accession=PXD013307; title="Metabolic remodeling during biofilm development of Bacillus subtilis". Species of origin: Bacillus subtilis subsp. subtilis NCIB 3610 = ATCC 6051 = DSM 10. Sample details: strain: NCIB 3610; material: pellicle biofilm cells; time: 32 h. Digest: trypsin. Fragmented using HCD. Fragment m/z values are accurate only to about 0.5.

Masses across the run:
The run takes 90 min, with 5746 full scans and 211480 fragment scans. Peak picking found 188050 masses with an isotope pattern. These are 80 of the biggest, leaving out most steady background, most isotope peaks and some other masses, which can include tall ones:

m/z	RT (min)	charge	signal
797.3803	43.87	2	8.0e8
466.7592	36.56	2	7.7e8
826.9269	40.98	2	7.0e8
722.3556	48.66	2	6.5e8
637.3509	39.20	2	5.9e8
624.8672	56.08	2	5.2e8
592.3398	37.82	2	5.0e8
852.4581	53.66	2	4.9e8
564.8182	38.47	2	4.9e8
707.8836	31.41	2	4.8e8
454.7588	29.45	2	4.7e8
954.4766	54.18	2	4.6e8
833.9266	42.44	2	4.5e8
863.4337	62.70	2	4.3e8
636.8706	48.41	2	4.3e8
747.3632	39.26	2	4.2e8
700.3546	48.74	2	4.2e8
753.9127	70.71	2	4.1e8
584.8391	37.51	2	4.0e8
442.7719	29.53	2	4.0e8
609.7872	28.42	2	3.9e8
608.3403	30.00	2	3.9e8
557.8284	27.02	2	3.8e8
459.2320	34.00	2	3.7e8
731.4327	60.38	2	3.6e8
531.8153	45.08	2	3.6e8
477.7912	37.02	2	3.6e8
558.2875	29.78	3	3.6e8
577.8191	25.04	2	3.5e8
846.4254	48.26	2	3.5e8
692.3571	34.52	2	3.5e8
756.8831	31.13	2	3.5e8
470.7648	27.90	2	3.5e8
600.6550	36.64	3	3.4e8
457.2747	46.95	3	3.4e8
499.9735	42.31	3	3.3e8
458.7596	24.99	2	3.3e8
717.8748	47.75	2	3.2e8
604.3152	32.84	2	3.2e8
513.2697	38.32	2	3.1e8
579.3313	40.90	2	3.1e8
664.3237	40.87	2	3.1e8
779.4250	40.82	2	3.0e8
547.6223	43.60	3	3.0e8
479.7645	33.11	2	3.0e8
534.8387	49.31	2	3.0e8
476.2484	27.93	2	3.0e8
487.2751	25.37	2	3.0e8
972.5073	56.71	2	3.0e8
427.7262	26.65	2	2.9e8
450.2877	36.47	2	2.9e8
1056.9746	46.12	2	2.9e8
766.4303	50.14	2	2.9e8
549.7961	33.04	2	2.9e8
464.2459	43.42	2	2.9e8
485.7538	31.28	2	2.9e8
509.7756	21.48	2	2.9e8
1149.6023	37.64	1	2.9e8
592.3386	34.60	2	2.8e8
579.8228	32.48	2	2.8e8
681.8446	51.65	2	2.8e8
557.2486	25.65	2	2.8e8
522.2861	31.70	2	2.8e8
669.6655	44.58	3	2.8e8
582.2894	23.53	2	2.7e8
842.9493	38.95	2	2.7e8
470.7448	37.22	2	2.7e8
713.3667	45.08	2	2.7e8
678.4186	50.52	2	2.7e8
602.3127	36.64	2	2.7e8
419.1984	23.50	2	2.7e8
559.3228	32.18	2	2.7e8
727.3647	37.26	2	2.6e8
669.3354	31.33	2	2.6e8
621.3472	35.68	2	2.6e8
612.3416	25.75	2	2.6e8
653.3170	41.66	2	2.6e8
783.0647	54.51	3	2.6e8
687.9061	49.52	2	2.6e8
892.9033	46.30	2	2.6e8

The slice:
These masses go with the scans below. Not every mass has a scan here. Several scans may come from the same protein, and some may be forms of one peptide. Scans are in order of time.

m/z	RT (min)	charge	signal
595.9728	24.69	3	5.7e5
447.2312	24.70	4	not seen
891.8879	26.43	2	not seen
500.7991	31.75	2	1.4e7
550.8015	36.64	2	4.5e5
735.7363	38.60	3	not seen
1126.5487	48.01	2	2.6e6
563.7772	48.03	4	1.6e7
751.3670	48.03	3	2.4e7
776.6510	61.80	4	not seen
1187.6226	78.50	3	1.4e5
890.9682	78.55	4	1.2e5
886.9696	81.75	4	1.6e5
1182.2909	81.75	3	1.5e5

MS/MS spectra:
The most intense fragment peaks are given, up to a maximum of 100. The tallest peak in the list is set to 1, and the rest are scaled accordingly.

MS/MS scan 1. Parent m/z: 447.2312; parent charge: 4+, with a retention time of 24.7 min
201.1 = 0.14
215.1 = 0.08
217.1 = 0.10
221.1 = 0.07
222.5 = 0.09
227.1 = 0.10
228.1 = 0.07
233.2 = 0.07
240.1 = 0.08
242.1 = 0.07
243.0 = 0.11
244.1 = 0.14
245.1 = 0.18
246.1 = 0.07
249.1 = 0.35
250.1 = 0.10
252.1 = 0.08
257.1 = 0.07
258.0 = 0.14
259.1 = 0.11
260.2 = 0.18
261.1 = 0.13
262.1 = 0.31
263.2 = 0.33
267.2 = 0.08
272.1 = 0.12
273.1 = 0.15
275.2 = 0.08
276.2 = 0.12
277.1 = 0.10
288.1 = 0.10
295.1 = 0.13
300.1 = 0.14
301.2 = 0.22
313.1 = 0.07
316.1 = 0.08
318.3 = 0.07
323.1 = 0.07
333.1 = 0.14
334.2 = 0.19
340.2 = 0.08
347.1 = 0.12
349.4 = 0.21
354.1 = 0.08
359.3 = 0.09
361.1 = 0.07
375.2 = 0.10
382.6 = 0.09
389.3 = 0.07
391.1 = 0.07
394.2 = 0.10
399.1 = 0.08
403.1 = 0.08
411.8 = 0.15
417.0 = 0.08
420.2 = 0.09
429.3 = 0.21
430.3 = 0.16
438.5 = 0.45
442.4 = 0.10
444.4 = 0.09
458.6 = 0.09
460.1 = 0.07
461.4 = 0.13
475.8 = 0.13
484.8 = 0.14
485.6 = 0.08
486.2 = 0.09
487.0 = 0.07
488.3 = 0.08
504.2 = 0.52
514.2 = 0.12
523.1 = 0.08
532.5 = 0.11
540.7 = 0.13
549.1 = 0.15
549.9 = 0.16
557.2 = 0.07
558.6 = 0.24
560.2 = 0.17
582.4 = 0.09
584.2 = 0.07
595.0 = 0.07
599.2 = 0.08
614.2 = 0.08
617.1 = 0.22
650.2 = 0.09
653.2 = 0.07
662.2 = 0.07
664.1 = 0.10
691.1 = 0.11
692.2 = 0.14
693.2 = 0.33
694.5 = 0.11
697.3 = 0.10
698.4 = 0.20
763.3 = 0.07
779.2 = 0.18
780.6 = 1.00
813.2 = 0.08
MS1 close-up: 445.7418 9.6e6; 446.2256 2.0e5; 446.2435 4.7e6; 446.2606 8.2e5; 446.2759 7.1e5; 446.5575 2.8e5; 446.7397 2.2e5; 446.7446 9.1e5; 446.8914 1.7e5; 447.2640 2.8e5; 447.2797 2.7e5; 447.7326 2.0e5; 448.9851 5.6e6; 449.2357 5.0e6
Ranking:
  LYGAGHAAGGAYHNVSIK: almost certain
Matched peaks: 249.1 [a2]; 260.2 [y2]; 334.2 [b3]; 347.1 [y3]; 504.2 [y16+++]; 560.2 [y5]; 599.2 [b6]; 697.3 [y6]

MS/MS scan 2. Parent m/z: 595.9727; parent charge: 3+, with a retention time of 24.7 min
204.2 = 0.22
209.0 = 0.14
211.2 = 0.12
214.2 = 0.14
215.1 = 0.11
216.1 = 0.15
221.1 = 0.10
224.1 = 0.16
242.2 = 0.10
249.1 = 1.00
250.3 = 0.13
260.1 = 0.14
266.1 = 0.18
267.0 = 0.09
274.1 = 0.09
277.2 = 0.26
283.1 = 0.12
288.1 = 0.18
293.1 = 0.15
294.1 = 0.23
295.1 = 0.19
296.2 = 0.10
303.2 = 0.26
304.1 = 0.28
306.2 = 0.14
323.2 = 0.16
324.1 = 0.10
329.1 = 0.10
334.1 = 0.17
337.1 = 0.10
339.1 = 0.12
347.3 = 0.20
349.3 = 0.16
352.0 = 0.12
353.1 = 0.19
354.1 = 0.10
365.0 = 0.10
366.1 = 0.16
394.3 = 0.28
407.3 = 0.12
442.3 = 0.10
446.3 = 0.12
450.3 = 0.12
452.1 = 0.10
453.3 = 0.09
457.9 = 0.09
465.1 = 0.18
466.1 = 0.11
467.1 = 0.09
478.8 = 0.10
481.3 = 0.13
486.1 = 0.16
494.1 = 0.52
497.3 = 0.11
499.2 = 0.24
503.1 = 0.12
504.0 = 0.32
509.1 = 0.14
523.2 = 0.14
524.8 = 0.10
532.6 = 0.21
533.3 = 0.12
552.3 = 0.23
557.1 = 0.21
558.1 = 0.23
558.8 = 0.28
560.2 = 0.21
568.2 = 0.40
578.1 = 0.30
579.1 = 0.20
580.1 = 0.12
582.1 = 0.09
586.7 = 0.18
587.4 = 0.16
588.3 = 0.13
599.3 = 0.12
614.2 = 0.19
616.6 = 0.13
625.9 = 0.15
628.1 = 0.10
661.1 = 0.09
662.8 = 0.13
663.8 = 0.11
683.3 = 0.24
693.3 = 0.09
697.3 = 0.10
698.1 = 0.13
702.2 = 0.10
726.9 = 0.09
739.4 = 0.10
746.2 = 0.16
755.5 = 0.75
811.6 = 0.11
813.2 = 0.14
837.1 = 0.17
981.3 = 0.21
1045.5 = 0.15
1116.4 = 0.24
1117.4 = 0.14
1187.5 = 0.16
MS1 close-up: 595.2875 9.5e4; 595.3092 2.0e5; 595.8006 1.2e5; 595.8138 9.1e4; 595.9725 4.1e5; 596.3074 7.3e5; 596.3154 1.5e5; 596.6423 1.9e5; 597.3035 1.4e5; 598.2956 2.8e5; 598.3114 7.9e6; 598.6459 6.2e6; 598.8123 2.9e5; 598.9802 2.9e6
Same neutral mass as scan 1, in a different charge state and at about the same time. Shared peaks include scan 1's b3, b6, y2, y3, y5, y6 and y16+++.
Ranking:
  LYGAGHAAGGAYHNVSIK: almost certain
Matched peaks: 249.1 [a2]; 260.1 [y2]; 277.2 [b2]; 306.2 [a3]; 334.1 [b3]; 347.3 [y3]; 446.3 [y4]; 504.0 [y16+++]; 523.2 [y10++]; 558.8 [y11++]; 560.2 [y5]; 599.3 [b6]; 662.8 [y13++]; 697.3 [y6]; 726.9 [y15++]; 755.5 [y16++]; 837.1 [y17++]; 1045.5 [y10]; 1116.4 [y11]; 1117.4 [y11 isotope]; 1187.5 [y12]

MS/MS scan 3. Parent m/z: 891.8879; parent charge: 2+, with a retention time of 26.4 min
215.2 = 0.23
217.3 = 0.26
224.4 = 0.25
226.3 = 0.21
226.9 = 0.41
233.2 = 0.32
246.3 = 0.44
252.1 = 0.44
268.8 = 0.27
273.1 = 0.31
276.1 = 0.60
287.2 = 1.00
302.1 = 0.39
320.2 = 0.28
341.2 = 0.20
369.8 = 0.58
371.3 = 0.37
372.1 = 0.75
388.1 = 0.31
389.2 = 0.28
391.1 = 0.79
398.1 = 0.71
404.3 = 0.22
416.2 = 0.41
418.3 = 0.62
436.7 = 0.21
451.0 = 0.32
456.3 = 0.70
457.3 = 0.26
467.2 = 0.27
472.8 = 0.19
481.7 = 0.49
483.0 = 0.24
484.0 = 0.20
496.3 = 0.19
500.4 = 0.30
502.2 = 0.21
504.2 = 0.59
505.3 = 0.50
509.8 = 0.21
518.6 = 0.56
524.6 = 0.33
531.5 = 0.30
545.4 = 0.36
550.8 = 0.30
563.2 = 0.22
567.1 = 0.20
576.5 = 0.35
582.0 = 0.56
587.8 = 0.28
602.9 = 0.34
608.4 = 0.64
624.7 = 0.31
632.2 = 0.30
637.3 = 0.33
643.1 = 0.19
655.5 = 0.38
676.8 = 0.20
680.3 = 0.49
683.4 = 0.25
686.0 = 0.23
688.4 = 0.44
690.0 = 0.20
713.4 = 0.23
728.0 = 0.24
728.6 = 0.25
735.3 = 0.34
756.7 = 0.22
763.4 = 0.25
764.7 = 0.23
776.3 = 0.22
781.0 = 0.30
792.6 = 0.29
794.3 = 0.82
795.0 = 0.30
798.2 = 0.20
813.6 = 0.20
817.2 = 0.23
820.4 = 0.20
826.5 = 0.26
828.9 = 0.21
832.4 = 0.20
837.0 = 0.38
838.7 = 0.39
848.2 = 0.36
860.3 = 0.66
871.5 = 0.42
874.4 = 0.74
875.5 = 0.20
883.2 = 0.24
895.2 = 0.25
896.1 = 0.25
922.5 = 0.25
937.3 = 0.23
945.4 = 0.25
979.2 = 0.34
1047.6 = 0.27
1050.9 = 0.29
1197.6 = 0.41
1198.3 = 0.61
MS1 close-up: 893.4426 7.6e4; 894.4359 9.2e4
Ranking:
  GQTEIGGNMTGESC[+57.0215]DVK: about even
Matched peaks: 246.3 [y2]; 287.2 [b3]; 416.2 [b4]; 608.4 [y5]; 794.3 [y7]; 883.2 [parent-H2O++]; 1197.6 [y11]

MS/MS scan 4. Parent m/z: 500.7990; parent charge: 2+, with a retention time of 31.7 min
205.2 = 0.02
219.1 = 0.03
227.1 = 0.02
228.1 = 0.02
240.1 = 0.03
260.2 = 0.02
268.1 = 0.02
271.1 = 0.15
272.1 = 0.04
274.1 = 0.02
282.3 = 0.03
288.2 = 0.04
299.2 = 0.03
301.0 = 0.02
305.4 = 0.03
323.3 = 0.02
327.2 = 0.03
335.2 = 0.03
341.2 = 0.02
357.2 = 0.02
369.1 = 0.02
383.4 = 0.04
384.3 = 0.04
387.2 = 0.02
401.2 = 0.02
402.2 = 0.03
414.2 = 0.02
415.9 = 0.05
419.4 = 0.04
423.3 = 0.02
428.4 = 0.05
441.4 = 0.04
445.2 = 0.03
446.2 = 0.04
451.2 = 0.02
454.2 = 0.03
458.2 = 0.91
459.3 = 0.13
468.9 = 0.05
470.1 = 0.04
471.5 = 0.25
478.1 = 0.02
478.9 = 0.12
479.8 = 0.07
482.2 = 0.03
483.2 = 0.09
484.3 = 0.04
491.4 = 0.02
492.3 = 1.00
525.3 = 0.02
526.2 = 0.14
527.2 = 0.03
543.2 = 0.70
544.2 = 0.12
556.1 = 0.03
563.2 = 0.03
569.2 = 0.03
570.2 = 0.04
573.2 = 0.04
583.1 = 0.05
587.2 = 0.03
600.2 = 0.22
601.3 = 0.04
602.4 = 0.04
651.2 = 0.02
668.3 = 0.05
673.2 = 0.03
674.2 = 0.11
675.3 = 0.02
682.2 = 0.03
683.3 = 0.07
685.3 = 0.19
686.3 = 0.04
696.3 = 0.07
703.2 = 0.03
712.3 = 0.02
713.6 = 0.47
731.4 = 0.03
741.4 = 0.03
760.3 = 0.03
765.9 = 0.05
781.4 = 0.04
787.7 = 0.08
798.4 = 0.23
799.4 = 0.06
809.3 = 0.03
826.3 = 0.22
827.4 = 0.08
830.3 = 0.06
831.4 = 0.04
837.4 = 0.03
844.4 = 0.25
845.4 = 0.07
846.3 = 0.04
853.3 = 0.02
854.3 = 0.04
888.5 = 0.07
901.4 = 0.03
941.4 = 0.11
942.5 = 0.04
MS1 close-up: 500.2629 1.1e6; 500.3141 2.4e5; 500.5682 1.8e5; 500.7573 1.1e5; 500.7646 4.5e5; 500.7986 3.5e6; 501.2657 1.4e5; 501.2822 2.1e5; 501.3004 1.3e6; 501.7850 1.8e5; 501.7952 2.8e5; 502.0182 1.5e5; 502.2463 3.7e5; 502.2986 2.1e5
Ranking:
  RGITDGLLR: almost certain
Matched peaks: 271.1 [y2-NH3]; 299.2 [a3]; 327.2 [b3]; 401.2 [y3]; 458.2 [y4]; 459.3 [y4 isotope]; 526.2 [b5-NH3]; 527.2 [b5-NH3 isotope]; 543.2 [b5]; 544.2 [b5 isotope]; 573.2 [y5]; 600.2 [b6]; 601.3 [b6 isotope]; 674.2 [y6]; 675.3 [y6 isotope]; 685.3 [a7]; 696.3 [b7-NH3]; 798.4 [a8]; 826.3 [b8]; 844.4 [y8]; 845.4 [y8 isotope]

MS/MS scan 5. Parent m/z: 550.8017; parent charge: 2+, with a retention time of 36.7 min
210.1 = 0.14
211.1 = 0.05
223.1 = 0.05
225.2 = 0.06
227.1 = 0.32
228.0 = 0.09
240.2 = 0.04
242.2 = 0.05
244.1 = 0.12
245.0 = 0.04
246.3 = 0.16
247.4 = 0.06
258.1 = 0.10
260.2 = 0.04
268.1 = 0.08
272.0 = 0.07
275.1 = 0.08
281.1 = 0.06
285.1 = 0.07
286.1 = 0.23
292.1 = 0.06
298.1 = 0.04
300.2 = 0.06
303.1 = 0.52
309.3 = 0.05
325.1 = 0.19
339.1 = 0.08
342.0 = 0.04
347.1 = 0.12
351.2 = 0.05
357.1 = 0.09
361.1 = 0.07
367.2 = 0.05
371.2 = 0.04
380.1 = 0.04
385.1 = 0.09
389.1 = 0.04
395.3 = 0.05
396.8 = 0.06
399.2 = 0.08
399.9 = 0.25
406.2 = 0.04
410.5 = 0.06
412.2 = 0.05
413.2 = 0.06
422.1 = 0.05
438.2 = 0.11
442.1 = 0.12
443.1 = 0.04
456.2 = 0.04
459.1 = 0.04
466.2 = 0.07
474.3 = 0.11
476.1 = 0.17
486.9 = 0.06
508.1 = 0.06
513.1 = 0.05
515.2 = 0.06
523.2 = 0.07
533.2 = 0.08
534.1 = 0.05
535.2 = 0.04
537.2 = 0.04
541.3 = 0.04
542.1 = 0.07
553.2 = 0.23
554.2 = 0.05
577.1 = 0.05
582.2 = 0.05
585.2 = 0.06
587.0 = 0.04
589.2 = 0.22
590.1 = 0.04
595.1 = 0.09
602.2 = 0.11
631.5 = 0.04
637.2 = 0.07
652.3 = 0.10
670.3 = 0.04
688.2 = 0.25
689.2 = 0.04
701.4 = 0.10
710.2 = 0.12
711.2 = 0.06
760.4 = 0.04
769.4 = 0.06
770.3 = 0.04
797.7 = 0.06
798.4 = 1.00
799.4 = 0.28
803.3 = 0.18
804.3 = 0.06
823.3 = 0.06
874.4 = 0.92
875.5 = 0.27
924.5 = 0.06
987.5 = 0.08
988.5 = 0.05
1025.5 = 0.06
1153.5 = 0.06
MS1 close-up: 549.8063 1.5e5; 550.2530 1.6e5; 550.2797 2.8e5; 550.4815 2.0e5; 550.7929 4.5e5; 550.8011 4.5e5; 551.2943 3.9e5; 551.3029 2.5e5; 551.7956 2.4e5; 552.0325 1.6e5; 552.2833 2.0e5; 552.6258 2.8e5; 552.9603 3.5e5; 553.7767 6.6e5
Ranking:
  LIADVIEGDR: almost certain
Matched peaks: 210.1 [b2-NH3]; 227.1 [b2]; 286.1 [y5-H2O++]; 298.1 [b3]; 347.1 [y3]; 385.1 [a4]; 413.2 [b4]; 459.1 [y4-NH3]; 476.1 [y4]; 589.2 [y5]; 590.1 [y5 isotope]; 670.3 [y6-H2O]; 688.2 [y6]; 689.2 [y6 isotope]; 803.3 [y7]; 804.3 [y7 isotope]; 874.4 [y8]; 875.5 [y8 isotope]; 987.5 [y9]; 988.5 [y9 isotope]

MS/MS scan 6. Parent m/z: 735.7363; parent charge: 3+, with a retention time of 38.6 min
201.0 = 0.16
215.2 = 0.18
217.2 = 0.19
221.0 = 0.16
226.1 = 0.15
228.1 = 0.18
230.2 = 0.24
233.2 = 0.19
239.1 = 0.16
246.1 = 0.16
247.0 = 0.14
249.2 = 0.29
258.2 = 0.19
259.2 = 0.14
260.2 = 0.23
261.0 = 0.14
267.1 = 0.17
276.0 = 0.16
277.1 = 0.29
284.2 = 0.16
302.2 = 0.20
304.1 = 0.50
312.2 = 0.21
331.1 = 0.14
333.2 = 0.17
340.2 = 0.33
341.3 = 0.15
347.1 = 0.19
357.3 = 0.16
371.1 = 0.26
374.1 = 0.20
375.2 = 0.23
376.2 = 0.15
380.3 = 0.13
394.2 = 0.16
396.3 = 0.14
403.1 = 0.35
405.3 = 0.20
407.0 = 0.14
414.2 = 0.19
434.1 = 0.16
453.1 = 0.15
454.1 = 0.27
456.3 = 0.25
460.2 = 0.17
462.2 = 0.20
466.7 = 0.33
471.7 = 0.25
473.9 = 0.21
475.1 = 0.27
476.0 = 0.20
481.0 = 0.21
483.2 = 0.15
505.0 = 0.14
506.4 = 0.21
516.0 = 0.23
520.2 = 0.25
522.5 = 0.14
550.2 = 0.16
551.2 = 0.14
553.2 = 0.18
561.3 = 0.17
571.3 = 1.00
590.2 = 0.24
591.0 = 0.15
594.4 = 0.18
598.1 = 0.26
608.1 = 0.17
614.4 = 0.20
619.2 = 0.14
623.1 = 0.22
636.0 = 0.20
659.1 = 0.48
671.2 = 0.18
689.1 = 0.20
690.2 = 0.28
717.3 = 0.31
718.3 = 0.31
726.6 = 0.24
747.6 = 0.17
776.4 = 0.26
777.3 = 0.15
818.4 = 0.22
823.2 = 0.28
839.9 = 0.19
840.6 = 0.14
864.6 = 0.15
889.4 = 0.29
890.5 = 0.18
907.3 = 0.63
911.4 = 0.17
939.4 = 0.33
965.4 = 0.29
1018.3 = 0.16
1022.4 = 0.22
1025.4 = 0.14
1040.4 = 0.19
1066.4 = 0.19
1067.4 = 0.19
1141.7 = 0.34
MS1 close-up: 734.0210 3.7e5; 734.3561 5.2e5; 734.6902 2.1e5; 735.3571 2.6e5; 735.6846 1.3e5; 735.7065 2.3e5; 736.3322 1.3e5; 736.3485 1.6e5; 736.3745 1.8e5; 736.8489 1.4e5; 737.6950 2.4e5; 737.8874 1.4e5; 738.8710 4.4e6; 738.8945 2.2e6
Ranking:
  LGLSHDISHVQEIGGTTITVK: almost certain
Matched peaks: 246.1 [y2]; 284.2 [b3]; 312.2 [b6++]; 347.1 [y3]; 371.1 [b4]; 460.2 [y4]; 561.3 [y5]; 594.4 [b11++]; 623.1 [b6 or y12++]; 659.1 [b12++]; 718.3 [b7-H2O]; 776.4 [y8]; 777.3 [y8 isotope]; 823.2 [b8 or b16++]; 889.4 [y9]; 890.5 [y9 isotope]; 1018.3 [y19++ or y10]

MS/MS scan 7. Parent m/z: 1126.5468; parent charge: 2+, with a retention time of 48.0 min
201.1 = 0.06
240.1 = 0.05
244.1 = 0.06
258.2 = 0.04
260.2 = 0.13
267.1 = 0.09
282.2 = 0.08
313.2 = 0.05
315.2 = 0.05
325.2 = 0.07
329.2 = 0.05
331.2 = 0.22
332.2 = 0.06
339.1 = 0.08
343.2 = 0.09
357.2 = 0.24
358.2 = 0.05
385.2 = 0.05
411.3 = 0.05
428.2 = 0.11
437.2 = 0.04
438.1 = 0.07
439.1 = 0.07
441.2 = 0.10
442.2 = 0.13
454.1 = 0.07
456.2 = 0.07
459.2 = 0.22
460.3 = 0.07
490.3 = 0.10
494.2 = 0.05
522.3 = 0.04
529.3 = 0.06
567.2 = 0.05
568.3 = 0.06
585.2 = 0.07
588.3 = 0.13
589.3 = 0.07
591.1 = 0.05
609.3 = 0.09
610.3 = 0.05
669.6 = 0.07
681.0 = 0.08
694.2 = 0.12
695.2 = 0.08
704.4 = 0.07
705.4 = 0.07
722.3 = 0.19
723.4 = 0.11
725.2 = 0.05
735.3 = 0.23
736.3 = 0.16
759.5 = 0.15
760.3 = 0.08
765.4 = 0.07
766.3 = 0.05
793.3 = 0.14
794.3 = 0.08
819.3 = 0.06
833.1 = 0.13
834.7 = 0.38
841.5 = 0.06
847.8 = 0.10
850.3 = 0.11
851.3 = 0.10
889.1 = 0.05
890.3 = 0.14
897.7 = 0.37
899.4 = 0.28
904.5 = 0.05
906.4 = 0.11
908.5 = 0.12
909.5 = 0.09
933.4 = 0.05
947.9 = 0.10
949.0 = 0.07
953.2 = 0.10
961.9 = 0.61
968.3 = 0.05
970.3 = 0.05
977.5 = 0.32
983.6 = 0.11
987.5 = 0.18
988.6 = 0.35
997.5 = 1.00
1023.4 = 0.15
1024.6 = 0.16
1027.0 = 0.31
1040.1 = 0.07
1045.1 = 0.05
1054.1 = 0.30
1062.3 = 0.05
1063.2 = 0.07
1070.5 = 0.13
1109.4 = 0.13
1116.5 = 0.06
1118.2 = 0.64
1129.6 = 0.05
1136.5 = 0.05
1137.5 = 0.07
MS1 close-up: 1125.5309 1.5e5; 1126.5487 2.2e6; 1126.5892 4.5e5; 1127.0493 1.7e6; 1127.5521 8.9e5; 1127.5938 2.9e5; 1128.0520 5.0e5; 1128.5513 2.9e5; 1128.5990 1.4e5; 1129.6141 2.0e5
Ranking:
  LSVGVEHADDLEHDFEQALK: almost certain
Matched peaks: 201.1 [b2]; 260.2 [y2]; 282.2 [b3-H2O]; 313.2 [y3-H2O]; 329.2 [a4]; 331.2 [y3]; 339.1 [b4-H2O]; 357.2 [b4]; 358.2 [b4 isotope]; 428.2 [a5]; 438.1 [b5-H2O]; 441.2 [y4-H2O]; 442.2 [y4-NH3]; 456.2 [b5]; 459.2 [y4]; 460.3 [y4 isotope]; 567.2 [b6-H2O]; 585.2 [b6]; 588.3 [y5]; 589.3 [y5 isotope]; 704.4 [b7-H2O]; 722.3 [b7]; 723.4 [b7 isotope]; 735.3 [y6]; 759.5 [b14++]; 765.4 [a8]; 793.3 [b8]; 794.3 [b8 isotope]; 833.1 [b15++]; 834.7 [y14++]; 850.3 [y7]; 897.7 [b16++]; 908.5 [b9]; 961.9 [b17++]; 987.5 [y8]; 1023.4 [b10]; 1116.5 [y9]; 1136.5 [b11]

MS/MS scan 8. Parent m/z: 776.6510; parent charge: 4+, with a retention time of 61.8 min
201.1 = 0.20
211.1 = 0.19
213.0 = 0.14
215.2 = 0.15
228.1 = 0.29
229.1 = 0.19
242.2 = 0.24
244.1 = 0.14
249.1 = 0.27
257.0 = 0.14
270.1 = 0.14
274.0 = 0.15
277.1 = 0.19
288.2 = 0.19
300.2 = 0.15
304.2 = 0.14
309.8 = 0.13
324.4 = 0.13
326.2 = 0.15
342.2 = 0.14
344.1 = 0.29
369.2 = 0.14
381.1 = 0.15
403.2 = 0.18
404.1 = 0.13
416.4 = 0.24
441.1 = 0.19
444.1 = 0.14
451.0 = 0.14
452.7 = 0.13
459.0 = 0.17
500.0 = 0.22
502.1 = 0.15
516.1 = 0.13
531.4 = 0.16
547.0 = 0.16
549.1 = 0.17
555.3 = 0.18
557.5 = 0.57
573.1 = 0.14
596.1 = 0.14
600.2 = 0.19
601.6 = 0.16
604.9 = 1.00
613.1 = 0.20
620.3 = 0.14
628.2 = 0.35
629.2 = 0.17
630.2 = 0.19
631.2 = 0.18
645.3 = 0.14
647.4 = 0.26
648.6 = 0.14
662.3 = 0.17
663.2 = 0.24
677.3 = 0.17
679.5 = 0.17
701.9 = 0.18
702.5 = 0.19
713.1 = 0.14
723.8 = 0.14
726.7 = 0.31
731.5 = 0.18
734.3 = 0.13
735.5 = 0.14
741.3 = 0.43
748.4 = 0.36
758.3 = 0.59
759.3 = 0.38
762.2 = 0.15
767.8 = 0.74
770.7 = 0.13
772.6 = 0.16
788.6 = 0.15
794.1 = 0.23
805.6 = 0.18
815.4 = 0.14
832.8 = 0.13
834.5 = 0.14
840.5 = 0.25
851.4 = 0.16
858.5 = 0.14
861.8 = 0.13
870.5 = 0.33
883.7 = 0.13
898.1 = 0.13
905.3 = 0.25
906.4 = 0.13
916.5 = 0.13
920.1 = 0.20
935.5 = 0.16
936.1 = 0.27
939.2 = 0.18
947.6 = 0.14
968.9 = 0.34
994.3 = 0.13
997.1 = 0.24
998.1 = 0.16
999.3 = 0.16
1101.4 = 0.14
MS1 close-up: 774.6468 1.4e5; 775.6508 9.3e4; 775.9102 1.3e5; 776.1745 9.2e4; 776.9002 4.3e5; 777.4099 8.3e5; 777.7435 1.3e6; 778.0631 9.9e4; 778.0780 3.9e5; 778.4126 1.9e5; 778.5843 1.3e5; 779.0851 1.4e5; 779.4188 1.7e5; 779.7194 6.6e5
Ranking:
  LSVGVEHADDLEHDFEQALKEIAPVSVR: almost certain
Matched peaks: 201.1 [b2]; 274.0 [y2]; 300.2 [b3]; 557.5 [y5]; 628.2 [y6]; 629.2 [y6 isotope]; 741.3 [y7]; 794.1 [y14++]; 832.8 [b15++]; 851.4 [y15++]; 870.5 [y8]; 920.1 [y16++]; 968.9 [y26+++]; 997.1 [b18++]

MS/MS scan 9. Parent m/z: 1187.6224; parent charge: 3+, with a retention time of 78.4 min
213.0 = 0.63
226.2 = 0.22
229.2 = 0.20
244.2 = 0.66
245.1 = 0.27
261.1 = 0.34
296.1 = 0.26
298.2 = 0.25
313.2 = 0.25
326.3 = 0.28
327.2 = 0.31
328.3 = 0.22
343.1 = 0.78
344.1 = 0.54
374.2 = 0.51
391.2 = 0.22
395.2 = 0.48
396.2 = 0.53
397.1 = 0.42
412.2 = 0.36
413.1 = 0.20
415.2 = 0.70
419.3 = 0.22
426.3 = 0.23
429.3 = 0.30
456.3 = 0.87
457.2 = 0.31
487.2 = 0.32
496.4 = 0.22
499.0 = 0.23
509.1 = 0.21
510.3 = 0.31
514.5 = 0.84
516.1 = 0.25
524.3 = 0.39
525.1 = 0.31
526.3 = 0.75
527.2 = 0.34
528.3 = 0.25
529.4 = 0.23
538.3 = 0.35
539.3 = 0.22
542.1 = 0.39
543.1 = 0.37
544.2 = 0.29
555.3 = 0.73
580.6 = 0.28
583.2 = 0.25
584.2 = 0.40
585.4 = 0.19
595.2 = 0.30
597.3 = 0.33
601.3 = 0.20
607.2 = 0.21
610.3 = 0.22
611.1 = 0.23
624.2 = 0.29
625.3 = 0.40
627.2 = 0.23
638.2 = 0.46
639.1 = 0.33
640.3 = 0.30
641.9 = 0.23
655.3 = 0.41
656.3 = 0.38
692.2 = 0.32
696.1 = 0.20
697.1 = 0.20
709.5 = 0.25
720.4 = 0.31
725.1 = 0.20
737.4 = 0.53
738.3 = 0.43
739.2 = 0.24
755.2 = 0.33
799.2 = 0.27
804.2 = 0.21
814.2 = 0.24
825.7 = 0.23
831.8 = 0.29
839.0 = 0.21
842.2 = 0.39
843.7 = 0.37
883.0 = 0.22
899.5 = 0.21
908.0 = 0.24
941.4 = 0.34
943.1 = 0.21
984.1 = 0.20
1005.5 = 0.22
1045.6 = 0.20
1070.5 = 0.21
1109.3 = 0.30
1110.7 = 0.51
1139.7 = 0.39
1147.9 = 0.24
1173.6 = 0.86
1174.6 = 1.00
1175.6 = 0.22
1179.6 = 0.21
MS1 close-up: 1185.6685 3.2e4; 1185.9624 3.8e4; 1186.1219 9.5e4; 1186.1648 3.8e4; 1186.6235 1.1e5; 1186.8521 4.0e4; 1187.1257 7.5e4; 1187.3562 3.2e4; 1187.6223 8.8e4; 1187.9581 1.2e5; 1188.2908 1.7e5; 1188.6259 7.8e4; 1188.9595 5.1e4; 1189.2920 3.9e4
Ranking:
  LVENVSLPVFAVSLGAVESILSYPATM[+15.9949]SHAAM[+15.9949]PK: highly likely
Matched peaks: 226.2 [y2-H2O]; 244.2 [y2]; 391.2 [y3]; 456.3 [b4]; 457.2 [b4 isotope]; 555.3 [b5]; 1005.5 [y9]; 1173.6 [y11]

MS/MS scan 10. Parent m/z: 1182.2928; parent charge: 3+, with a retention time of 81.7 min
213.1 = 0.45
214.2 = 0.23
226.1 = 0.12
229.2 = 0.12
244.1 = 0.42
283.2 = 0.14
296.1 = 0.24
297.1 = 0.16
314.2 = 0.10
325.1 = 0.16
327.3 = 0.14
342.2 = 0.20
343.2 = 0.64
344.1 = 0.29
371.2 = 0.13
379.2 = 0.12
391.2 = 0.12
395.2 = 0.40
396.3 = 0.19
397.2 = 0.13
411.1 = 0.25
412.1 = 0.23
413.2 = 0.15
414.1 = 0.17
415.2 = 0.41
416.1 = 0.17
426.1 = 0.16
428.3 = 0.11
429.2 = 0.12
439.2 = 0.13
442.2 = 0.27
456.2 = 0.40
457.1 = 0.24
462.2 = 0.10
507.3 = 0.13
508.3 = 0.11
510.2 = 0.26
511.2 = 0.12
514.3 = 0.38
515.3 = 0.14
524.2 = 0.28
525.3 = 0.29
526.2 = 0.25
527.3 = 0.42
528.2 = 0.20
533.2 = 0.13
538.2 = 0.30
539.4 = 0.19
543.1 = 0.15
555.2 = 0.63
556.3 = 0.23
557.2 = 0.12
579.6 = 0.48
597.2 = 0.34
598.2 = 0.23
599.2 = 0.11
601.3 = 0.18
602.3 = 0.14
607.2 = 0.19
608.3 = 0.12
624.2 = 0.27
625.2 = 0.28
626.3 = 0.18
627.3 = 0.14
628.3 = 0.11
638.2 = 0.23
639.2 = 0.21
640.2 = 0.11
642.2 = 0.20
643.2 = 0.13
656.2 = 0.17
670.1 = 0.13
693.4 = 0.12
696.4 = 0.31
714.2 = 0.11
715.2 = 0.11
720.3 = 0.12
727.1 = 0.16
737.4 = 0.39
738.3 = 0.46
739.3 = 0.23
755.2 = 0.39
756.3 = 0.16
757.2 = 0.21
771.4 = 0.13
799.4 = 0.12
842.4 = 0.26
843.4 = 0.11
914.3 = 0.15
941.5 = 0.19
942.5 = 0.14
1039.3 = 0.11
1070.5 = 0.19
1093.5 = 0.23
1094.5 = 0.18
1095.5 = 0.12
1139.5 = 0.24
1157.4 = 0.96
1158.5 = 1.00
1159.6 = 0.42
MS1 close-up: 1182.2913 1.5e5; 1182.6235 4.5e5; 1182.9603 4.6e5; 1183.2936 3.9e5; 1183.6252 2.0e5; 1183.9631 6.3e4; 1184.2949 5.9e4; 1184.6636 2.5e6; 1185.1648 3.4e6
Relative to scan 9, this peptide measures about 15.99 Da lighter. Recurring here: scan 9's b4, b5, y2 and y3. Moved by the same mass: scan 9's y11 to 1157.4.
Ranking:
  LVENVSLPVFAVSLGAVESILSYPATMSHAAM[+15.9949]PK: highly likely
Matched peaks: 213.1 [b2]; 226.1 [y2-H2O]; 244.1 [y2]; 342.2 [b3]; 391.2 [y3]; 456.2 [b4]; 462.2 [y4]; 527.3 [a5]; 533.2 [y5]; 538.2 [b5-NH3]; 555.2 [b5]; 556.3 [b5 isotope]; 624.2 [b6-H2O]; 625.2 [b6-NH3]; 642.2 [b6]; 737.4 [b7-H2O]; 738.3 [b7-NH3]; 739.3 [b7-NH3 isotope]; 755.2 [b7]; 756.3 [b7 isotope]; 757.2 [y7]; 1139.5 [y11-H2O or y22++]; 1157.4 [y11]

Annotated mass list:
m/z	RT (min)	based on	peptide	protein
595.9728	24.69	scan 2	LYGAGHAAGGAYHNVSIK	yhbF
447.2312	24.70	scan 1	LYGAGHAAGGAYHNVSIK	yhbF
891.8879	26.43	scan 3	GQTEIGGNMTGESC[+57.0215]DVK (uncertain)	yhbF, if the peptide is right
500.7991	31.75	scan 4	RGITDGLLR	metC
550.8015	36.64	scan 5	LIADVIEGDR	yhbF
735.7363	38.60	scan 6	LGLSHDISHVQEIGGTTITVK	yhbF
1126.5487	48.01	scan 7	LSVGVEHADDLEHDFEQALK	metC
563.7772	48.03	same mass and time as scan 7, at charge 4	LSVGVEHADDLEHDFEQALK	metC
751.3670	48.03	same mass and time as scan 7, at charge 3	LSVGVEHADDLEHDFEQALK	metC
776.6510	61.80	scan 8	LSVGVEHADDLEHDFEQALKEIAPVSVR	metC
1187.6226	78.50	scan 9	LVENVSLPVFAVSLGAVESILSYPATM[+15.9949]SHAAM[+15.9949]PK	metC
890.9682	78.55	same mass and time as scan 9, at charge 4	LVENVSLPVFAVSLGAVESILSYPATM[+15.9949]SHAAM[+15.9949]PK	metC
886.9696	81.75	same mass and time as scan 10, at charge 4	LVENVSLPVFAVSLGAVESILSYPATMSHAAM[+15.9949]PK	metC
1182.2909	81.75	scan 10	LVENVSLPVFAVSLGAVESILSYPATMSHAAM[+15.9949]PK	metC

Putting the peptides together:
- Scans 1, 2, 5 and 6: 3 peptides of Uncharacterized protein YhbF (yhbF, P39133). These scans cover residues 11-28, 146-166 and 179-188 of its 235 residues. Scan 3 may belong here too.
- Scans 4, 7, 8, 9 and 10: 4 peptides of Cystathionine beta-lyase MetC (metC, O31632). These scans cover residues 315-348 and 354-390 of its 390 residues.